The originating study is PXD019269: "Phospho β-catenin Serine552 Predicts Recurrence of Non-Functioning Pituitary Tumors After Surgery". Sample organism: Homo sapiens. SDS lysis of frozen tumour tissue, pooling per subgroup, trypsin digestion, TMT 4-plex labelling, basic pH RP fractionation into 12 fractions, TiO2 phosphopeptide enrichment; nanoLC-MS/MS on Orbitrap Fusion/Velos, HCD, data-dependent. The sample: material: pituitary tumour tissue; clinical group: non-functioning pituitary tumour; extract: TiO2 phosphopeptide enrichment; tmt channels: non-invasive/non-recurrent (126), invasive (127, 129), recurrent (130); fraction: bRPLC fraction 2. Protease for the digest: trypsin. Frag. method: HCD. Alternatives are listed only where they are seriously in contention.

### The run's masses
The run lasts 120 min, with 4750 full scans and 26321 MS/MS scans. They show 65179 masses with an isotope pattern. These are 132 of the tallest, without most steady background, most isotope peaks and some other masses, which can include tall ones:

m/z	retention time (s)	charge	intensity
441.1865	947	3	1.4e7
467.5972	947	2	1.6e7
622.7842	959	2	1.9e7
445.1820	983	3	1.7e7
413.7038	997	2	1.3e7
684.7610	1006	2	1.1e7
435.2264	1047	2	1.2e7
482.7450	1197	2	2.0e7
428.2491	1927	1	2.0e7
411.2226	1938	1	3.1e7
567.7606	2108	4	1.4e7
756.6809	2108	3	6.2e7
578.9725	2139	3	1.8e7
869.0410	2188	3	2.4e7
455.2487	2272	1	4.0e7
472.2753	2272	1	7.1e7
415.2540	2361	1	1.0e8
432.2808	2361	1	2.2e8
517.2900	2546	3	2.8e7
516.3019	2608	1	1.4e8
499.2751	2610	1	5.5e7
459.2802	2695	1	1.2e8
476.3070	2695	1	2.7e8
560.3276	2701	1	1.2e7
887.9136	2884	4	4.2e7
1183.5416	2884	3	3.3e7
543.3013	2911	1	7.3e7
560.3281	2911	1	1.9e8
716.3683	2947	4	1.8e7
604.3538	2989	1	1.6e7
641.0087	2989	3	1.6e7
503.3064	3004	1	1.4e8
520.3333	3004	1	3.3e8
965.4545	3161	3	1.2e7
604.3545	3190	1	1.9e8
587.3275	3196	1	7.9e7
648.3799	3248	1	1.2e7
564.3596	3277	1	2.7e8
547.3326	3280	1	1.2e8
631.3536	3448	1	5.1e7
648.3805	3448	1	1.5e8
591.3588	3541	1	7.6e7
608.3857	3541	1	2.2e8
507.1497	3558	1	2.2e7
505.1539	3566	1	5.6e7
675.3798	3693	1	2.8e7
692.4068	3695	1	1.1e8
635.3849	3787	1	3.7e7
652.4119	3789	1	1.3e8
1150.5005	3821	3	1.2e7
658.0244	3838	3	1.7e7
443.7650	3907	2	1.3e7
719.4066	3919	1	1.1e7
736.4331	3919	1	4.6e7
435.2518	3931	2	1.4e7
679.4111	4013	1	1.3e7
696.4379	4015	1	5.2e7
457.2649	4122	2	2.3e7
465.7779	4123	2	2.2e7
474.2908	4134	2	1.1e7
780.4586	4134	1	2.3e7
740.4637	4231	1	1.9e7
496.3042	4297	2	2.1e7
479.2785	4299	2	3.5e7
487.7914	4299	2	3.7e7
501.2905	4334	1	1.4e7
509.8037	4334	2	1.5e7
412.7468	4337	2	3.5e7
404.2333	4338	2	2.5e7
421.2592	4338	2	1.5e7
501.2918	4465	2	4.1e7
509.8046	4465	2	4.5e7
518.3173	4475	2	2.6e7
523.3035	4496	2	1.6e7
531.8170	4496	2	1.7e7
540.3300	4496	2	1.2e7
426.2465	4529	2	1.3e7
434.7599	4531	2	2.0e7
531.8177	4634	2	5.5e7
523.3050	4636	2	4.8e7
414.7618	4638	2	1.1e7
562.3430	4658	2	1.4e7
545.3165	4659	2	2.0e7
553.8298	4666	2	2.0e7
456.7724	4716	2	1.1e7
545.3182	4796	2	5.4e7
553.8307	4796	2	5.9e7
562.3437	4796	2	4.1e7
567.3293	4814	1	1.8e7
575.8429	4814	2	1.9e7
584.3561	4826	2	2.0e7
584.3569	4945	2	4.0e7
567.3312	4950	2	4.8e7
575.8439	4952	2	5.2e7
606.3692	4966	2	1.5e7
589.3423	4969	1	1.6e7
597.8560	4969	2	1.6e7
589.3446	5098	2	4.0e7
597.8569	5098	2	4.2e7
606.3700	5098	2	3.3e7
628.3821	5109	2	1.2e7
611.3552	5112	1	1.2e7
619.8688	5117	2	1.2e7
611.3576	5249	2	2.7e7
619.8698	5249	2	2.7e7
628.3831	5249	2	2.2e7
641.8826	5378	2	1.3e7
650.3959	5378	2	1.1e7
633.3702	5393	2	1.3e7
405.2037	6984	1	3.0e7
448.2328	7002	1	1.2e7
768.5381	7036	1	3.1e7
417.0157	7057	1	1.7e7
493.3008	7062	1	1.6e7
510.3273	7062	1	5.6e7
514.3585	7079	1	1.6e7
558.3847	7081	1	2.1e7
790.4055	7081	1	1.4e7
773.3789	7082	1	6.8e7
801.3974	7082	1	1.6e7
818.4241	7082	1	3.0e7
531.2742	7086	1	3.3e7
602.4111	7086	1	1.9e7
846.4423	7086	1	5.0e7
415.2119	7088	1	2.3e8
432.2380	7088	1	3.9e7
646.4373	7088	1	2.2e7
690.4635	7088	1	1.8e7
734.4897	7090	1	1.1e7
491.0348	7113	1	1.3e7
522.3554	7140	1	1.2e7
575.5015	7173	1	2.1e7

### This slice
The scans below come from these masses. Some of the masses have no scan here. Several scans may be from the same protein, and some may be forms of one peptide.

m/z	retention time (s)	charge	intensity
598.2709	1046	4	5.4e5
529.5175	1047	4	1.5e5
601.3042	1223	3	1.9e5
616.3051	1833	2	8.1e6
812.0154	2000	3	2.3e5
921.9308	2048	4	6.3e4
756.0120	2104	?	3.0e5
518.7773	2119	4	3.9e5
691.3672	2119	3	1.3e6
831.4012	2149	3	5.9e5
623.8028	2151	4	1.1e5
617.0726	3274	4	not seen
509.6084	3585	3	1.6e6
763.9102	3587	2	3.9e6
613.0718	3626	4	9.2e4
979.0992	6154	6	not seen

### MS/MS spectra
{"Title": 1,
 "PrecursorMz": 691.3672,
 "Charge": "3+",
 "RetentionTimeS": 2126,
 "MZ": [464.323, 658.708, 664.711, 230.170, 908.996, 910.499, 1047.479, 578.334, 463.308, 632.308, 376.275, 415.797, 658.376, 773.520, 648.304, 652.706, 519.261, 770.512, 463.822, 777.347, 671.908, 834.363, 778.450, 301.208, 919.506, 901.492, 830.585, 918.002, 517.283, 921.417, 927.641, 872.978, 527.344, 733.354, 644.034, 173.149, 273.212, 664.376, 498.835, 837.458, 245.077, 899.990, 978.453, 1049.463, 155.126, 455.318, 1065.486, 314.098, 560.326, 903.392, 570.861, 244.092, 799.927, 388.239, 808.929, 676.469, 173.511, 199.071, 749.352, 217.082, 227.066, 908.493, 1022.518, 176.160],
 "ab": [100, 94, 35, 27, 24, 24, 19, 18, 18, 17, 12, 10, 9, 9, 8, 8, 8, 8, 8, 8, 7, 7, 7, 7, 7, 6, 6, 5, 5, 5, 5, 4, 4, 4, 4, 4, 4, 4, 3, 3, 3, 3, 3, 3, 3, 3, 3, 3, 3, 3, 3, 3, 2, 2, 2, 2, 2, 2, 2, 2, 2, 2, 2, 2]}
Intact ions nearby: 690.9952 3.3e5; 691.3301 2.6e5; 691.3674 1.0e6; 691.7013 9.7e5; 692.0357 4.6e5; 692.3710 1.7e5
ID: (+229.16)-ASEDTTSGS(+79.97)PPK(+229.16)K(+229.16) (very high)
Protein: Apoptosis inhibitor 5 (API5, Q9BZZ5)
What each peak is: 199.071 [int(SE-H2O)], 217.082 [int(SE)], 227.066 [int(ED-H2O)], 230.170 [intact tag], 245.077 [int(ED)], 273.212 [a1], 301.208 [b1], 376.275 [y1], 388.239 [b2], 415.797 [y3^2], 455.318 [int(PK(+229.16))], 464.323 [y4^2], 498.835 [y5-H3PO4^2], 517.283 [b3], 527.344 [y6-H3PO4^2], 570.861 [y7-H3PO4^2], 632.308 [b4], 658.708 [p-H3PO4^3], 671.908 [y9-H3PO4^2], 733.354 [b5], 799.927 [b12-H3PO4^2], 830.585 [y3], 837.458 [y12-H3PO4^2], 927.641 [y4], 978.453 [b8], 1047.479 [b9-H3PO4]

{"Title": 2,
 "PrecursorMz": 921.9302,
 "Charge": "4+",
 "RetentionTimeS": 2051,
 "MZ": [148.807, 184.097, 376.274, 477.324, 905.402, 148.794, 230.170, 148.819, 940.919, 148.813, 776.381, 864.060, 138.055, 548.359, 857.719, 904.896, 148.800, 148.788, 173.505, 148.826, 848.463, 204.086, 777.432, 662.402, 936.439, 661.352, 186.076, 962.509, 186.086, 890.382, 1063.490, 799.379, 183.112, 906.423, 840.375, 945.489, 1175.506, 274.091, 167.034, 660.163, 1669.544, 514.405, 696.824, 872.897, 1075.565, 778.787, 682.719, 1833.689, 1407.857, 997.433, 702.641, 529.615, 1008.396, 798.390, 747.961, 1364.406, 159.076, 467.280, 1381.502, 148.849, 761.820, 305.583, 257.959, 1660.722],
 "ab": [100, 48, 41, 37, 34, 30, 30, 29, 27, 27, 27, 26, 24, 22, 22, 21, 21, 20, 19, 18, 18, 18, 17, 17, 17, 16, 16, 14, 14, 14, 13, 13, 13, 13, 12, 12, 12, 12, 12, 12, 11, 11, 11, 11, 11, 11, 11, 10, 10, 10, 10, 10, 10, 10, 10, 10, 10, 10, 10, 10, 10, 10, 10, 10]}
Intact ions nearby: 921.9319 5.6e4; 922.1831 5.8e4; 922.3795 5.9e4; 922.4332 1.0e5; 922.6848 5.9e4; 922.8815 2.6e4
ID: (+229.16)-HETSDHPTEGASNSEANSADTNIQNADNATK(+229.16) (high)
Protein: Diacylglycerol kinase gamma (DGKG, P49619)
What each peak is: 230.170 [intact tag], 376.274 [y1], 477.324 [y2], 548.359 [y3], 662.402 [y4], 777.432 [y5], 799.379 [b5], 840.375 [b14^2], 848.463 [y6], 904.896 [b15^2], 905.402 [b15^2 iso1], 936.439 [b6], 945.489 [y7-NH3], 962.509 [y7], 997.433 [b17^2], 1175.506 [b21-H2O^2]

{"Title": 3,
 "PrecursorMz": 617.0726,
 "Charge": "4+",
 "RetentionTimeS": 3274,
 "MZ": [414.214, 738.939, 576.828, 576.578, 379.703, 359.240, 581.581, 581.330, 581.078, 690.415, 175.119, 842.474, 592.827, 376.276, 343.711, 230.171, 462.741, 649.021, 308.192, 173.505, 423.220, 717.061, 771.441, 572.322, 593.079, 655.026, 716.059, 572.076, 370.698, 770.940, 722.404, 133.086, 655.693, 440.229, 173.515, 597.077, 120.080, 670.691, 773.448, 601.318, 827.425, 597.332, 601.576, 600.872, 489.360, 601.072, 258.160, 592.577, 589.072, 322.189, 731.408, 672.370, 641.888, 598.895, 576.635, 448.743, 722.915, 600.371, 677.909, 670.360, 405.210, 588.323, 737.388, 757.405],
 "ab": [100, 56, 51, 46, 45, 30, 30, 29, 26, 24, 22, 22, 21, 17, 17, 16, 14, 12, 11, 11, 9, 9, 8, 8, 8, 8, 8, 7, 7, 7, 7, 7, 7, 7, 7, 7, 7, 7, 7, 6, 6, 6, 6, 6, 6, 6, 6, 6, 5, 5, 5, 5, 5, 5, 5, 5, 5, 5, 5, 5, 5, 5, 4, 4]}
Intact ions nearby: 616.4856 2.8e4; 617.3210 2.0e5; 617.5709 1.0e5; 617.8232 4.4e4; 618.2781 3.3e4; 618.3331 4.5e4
ID: (+229.16)-REQDS(+79.97)PPM(+15.99)K(+229.16)PSALDAIR (very high)
Protein: Reticulon-1 (RTN1, Q16799)
What each peak is: 175.119 [y1], 230.171 [intact tag], 258.160 [b2^2], 322.189 [b3^2], 359.240 [y3], 370.698 [b4-H2O^2], 379.703 [b4^2], 414.214 [b5-H3PO4^2], 462.741 [b6-H3PO4^2], 592.577 [p-H3PO4^4], 600.371 [y9^2], 600.872 [y9^2 iso1], 601.072 [p-CH4SO^4], 601.318 [p-CH4SO^4 iso1], 690.415 [y11-CH4SO^2], 722.404 [y11^2], 738.939 [y12-CH4SO^2], 770.940 [y12^2], 771.441 [y12^2 iso1], 827.425 [b5-H3PO4], 842.474 [y8]

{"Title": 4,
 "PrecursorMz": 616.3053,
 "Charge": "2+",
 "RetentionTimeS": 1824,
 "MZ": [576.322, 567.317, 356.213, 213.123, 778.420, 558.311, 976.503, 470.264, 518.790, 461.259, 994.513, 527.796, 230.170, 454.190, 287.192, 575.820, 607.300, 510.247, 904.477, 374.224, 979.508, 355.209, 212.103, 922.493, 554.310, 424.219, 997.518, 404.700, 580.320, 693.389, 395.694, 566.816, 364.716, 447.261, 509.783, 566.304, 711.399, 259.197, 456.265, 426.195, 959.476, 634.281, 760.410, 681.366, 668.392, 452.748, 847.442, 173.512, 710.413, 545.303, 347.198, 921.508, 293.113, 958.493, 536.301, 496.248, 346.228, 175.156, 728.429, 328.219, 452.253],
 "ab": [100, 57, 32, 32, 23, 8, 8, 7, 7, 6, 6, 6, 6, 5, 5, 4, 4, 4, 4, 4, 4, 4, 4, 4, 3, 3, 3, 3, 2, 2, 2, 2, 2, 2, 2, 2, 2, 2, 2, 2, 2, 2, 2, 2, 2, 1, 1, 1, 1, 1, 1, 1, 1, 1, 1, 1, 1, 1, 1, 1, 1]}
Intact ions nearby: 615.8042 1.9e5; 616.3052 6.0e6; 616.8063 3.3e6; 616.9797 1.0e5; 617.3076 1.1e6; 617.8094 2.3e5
ID: (+229.16)-GS(+79.97)PTRPNPP (very high)
Protein: Dihydropyrimidinase-related protein 3 (DPYSL3, Q14195)
What each peak is: 212.103 [int(PN)], 213.123 [y2], 230.170 [intact tag], 259.197 [a1], 287.192 [b1], 355.209 [int(PTR)], 356.213 [b2-H3PO4], 395.694 [b5-H2O^2], 404.700 [b5^2], 424.219 [y4], 426.195 [a2], 454.190 [b2], 461.259 [b7-H3PO4^2], 509.783 [b8-H3PO4^2], 510.247 [b7^2], 554.310 [b4-H3PO4], 566.304 [int(PTRPN)], 567.317 [p-H3PO4^2], 580.320 [y5], 607.300 [p-H2O^2], 634.281 [b4-H2O], 681.366 [y6], 710.413 [b5-H3PO4], 760.410 [y7-H2O], 778.420 [y7], 847.442 [y8-H3PO4], 921.508 [b7-H3PO4]

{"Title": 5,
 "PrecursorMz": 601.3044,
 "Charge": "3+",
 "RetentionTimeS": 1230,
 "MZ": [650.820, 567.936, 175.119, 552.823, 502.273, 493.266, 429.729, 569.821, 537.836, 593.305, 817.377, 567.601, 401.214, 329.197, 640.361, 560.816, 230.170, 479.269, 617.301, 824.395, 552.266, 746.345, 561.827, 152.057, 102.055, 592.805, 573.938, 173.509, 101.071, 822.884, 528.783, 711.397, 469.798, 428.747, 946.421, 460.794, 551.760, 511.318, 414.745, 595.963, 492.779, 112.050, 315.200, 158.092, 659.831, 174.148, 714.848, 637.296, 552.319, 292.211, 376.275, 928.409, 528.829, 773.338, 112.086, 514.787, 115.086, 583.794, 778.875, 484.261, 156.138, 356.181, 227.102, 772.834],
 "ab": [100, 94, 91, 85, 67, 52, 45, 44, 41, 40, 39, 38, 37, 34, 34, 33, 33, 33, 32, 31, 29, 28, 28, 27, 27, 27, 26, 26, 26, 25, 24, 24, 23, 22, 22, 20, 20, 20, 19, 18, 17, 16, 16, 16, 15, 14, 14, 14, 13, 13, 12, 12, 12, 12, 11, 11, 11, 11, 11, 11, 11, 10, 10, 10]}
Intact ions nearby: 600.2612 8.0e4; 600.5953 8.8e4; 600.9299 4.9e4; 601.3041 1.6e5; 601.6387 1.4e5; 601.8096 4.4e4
ID: (+229.16)-ARAEAQEAEDQQAR (very high)
Protein: ProSAAS (PCSK1N, Q9UHG2)
What each peak is: 101.071 [imm Q], 102.055 [imm E], 112.086 [imm R-NH3], 158.092 [y1-NH3], 175.119 [y1], 230.170 [intact tag], 329.197 [b4^2], 428.747 [b6^2], 484.261 [b7-H2O^2], 493.266 [b7^2], 502.273 [y4], 511.318 [b3-NH3], 528.783 [b8^2], 593.305 [b9^2], 617.301 [y5], 640.361 [b4-NH3], 650.820 [b10^2], 711.397 [b5-NH3], 714.848 [b11^2], 746.345 [y6], 778.875 [b12^2], 817.377 [y7], 928.409 [y8-H2O], 946.421 [y8]

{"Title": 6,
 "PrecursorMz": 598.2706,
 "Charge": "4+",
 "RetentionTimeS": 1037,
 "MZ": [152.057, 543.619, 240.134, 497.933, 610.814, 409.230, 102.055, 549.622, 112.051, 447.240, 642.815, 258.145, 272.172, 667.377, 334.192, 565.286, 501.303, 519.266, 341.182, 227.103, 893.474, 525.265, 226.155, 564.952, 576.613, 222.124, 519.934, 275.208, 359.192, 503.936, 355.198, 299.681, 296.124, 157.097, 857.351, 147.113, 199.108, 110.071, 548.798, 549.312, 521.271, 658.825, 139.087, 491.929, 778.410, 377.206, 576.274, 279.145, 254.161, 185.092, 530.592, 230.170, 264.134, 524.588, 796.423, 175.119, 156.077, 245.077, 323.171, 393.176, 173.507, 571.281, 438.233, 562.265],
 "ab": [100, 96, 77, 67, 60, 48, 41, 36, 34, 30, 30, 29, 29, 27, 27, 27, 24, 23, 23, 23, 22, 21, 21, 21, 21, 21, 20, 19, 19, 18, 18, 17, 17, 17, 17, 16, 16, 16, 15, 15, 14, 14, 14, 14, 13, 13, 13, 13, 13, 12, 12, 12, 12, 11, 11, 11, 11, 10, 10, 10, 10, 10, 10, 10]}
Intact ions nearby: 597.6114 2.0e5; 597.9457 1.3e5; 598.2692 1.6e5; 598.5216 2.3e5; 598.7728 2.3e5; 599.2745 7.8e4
ID: unassigned

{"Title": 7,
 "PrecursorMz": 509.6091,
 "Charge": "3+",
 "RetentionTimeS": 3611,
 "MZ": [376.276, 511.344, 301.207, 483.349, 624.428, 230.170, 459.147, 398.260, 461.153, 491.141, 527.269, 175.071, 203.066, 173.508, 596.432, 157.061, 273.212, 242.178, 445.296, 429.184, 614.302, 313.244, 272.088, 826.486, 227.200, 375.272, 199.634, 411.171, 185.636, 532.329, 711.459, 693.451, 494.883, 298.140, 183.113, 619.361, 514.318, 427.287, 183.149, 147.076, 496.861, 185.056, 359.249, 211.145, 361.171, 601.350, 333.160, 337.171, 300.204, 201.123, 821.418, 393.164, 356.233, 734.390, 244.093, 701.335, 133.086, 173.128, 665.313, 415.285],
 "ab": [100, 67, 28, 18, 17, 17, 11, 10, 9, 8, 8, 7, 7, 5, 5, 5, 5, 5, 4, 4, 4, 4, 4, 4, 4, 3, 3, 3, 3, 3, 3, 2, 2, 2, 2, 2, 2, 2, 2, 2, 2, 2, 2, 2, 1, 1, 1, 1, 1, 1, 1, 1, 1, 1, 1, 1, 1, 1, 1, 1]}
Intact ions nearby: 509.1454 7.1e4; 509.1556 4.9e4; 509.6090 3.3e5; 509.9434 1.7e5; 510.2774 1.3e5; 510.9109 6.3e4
ID: (+229.16)-APILSDSSC(+47.98)K(+229.16) (high)
Protein: Serine protease 1 (PRSS1, P00760, Bos taurus), a common contaminant
What each peak is: 147.076 [int(SS-CO)], 157.061 [int(SS-H2O)], 173.128 [int(LS-CO)], 175.071 [int(SS)], 183.113 [int(LS-H2O)], 183.149 [int(PI-CO)], 185.056 [int(SD-H2O)], 201.123 [int(LS)], 203.066 [int(SD)], 211.145 [int(PI)], 230.170 [intact tag], 273.212 [a1], 301.207 [b1], 359.249 [y1-NH3], 376.276 [y1], 398.260 [b2], 483.349 [a3], 511.344 [b3], 527.269 [y2], 596.432 [a4], 614.302 [y3], 624.428 [b4], 693.451 [b5-H2O], 701.335 [y4], 711.459 [b5], 826.486 [b6]

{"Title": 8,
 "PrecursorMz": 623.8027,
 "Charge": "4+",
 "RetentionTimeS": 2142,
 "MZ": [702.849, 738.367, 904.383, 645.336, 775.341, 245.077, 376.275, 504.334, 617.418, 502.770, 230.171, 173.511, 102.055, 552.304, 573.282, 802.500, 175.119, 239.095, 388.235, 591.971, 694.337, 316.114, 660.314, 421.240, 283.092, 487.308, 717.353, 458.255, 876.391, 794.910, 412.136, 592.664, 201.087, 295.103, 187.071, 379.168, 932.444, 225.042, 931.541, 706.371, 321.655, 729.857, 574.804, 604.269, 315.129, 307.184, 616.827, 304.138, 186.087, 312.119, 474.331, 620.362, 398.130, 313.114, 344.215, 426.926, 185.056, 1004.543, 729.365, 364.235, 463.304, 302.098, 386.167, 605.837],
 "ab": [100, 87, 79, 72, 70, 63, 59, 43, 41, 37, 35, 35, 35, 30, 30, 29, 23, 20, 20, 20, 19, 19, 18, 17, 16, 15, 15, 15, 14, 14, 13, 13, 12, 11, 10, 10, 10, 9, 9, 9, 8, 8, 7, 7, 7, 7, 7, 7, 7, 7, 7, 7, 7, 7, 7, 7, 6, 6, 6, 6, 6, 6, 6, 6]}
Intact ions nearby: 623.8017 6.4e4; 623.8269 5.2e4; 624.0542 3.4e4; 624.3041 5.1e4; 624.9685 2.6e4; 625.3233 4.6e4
ID: (+229.16)-GGNDSDELAN(+0.98)GEVGGDRNEK(+229.16) (very high)
Protein: Transport and Golgi organization protein 1 homolog (MIA3, Q5JRA6)
What each peak is: 102.055 [imm E], 187.071 [int(AN(+0.98))], 230.171 [intact tag], 245.077 [int(DE)], 302.098 [int(N(+0.98)GE)], 344.215 [b2], 376.275 [y1], 388.235 [y4^2], 458.255 [b3], 487.308 [y2-H2O], 502.770 [y7^2], 552.304 [y8^2], 573.282 [b4], 616.827 [y9^2], 645.336 [y10^2], 660.314 [b5], 694.337 [y11-NH3^2], 702.849 [y11^2], 729.365 [y12-H2O^2], 729.857 [y12-NH3^2], 738.367 [y12^2], 775.341 [b6], 794.910 [y13^2], 876.391 [a7], 904.383 [b7]

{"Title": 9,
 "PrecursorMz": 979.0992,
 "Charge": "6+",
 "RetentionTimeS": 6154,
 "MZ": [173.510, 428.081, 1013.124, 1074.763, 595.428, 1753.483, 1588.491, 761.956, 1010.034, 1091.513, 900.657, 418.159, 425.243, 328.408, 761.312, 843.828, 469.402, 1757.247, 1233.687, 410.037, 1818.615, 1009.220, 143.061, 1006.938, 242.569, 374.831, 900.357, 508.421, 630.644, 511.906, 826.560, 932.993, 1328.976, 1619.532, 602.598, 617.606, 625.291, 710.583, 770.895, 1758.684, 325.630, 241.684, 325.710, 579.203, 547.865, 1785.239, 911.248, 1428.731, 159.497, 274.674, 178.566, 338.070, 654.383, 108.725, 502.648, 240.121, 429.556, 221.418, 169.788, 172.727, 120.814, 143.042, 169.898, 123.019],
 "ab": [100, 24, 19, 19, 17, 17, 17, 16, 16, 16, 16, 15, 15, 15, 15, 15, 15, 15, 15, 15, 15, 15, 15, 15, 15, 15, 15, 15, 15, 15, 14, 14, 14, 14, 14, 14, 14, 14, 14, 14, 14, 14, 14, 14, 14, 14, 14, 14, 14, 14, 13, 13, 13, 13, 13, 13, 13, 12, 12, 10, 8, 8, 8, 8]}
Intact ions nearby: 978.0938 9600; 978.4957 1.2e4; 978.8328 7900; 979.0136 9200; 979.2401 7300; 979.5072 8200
ID: unidentified

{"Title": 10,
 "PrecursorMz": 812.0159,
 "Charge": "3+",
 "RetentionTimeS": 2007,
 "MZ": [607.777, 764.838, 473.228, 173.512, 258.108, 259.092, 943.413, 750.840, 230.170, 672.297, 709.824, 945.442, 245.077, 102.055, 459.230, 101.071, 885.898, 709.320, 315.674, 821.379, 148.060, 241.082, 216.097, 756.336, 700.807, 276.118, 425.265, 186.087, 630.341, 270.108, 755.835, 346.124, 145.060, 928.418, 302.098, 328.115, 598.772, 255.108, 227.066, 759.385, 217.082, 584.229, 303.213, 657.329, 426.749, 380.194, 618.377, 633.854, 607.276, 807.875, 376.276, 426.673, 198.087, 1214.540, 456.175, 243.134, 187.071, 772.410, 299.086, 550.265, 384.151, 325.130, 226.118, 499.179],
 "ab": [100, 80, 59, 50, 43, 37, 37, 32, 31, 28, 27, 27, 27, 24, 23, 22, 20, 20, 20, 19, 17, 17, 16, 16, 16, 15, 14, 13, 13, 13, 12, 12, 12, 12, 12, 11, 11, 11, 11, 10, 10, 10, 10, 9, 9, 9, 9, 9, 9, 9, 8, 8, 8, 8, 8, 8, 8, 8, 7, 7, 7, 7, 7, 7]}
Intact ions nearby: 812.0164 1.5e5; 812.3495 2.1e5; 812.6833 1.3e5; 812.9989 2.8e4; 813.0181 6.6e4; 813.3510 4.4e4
ID: (+229.16)-REDEGEPGDEGQLEDEGSQE (very high)
Protein: Transcription elongation factor A protein-like 3 (TCEAL3, Q969E4)
What each peak is: 101.071 [imm Q], 102.055 [imm E], 145.060 [int(GS)], 148.060 [y1], 186.087 [int(GQ)], 187.071 [int(EG)], 198.087 [int(SQ-H2O)], 216.097 [int(SQ)], 217.082 [int(ED-CO)], 227.066 [int(ED-H2O)], 230.170 [intact tag], 243.134 [int(LE)], 245.077 [int(ED)], 258.108 [y2-H2O], 259.092 [y2-NH3], 270.108 [int(PGD)], 276.118 [y2], 302.098 [int(DEG)], 315.674 [b3^2], 346.124 [y3-NH3], 380.194 [b4^2], 473.228 [b6^2], 550.265 [b8^2], 584.229 [int(PGDEGQ)], 598.772 [b9-H2O^2], 607.777 [b9^2], 630.341 [b3], 672.297 [b10^2], 700.807 [b11^2], 755.835 [b12-H2O^2], 756.336 [b12-H2O^2 iso1], 759.385 [b4], 764.838 [b12^2], 821.379 [b13^2], 885.898 [b14^2], 928.418 [b6-NH3], 943.413 [b15^2], 945.442 [b6], 1214.540 [b9]

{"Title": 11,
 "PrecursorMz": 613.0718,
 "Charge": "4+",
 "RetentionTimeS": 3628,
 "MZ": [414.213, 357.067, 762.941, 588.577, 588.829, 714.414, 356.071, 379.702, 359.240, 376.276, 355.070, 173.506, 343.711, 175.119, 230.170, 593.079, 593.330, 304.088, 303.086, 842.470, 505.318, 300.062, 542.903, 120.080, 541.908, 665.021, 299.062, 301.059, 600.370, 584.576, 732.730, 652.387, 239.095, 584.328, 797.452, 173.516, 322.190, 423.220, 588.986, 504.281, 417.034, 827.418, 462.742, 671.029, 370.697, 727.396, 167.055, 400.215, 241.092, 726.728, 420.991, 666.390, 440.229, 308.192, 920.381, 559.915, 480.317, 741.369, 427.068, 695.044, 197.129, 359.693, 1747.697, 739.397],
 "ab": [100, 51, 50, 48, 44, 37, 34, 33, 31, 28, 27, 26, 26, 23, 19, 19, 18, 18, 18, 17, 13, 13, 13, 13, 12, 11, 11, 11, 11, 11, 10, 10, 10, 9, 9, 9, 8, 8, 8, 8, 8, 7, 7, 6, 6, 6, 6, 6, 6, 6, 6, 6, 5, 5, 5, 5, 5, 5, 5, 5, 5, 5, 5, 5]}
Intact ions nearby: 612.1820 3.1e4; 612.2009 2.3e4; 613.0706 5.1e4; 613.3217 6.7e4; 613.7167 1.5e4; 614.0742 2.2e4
Against scan 3, this peptide measures about 16.00 Da lighter. Recurring here: scan 3's b3^2, b4^2, y1, y3, y8 and y9^2. Shifted by that mass, divided by the ion's charge: scan 3's y11^2 to 714.414, y12^2 to 762.941.
ID: (+229.16)-REQDS(+79.97)PPMK(+229.16)PSALDAIR (very high)
Protein: Reticulon-1 (RTN1, Q16799)
What each peak is: 175.119 [y1], 230.170 [intact tag], 322.190 [b3^2], 359.240 [y3], 370.697 [b4-H2O^2], 379.702 [b4^2], 414.213 [b5-H3PO4^2], 462.742 [b6-H3PO4^2], 588.577 [p-H3PO4^4], 588.829 [p-H3PO4^4 iso1], 600.370 [y9^2], 714.414 [y11^2], 741.369 [b4-NH3], 762.941 [y12^2], 797.452 [y13-H3PO4^2], 827.418 [b5-H3PO4], 842.470 [y8]

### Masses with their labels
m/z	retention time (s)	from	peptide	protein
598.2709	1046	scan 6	not assigned	-
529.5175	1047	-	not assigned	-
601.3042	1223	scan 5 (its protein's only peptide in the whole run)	(+229.16)-ARAEAQEAEDQQAR	PCSK1N (rests on one peptide)
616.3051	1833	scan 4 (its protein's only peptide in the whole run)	(+229.16)-GS(+79.97)PTRPNPP	DPYSL3 (rests on one peptide)
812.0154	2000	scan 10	(+229.16)-REDEGEPGDEGQLEDEGSQE	TCEAL3
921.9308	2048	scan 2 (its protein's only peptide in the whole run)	(+229.16)-HETSDHPTEGASNSEANSADTNIQNADNATK(+229.16)	DGKG (rests on one peptide)
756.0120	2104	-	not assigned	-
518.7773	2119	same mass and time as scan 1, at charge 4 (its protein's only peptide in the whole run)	(+229.16)-ASEDTTSGS(+79.97)PPK(+229.16)K(+229.16)	API5 (rests on one peptide)
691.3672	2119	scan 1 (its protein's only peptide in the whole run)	(+229.16)-ASEDTTSGS(+79.97)PPK(+229.16)K(+229.16)	API5 (rests on one peptide)
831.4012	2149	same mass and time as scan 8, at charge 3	(+229.16)-GGNDSDELAN(+0.98)GEVGGDRNEK(+229.16)	MIA3
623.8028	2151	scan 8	(+229.16)-GGNDSDELAN(+0.98)GEVGGDRNEK(+229.16)	MIA3
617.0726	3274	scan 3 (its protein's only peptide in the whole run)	(+229.16)-REQDS(+79.97)PPM(+15.99)K(+229.16)PSALDAIR	RTN1 (rests on one peptide)
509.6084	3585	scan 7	(+229.16)-APILSDSSC(+47.98)K(+229.16)	PRSS1 of Bos taurus, a contaminant
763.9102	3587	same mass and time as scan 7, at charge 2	(+229.16)-APILSDSSC(+47.98)K(+229.16)	PRSS1 of Bos taurus, a contaminant
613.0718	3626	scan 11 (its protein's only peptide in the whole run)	(+229.16)-REQDS(+79.97)PPMK(+229.16)PSALDAIR	RTN1 (rests on one peptide)
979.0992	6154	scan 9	not assigned	-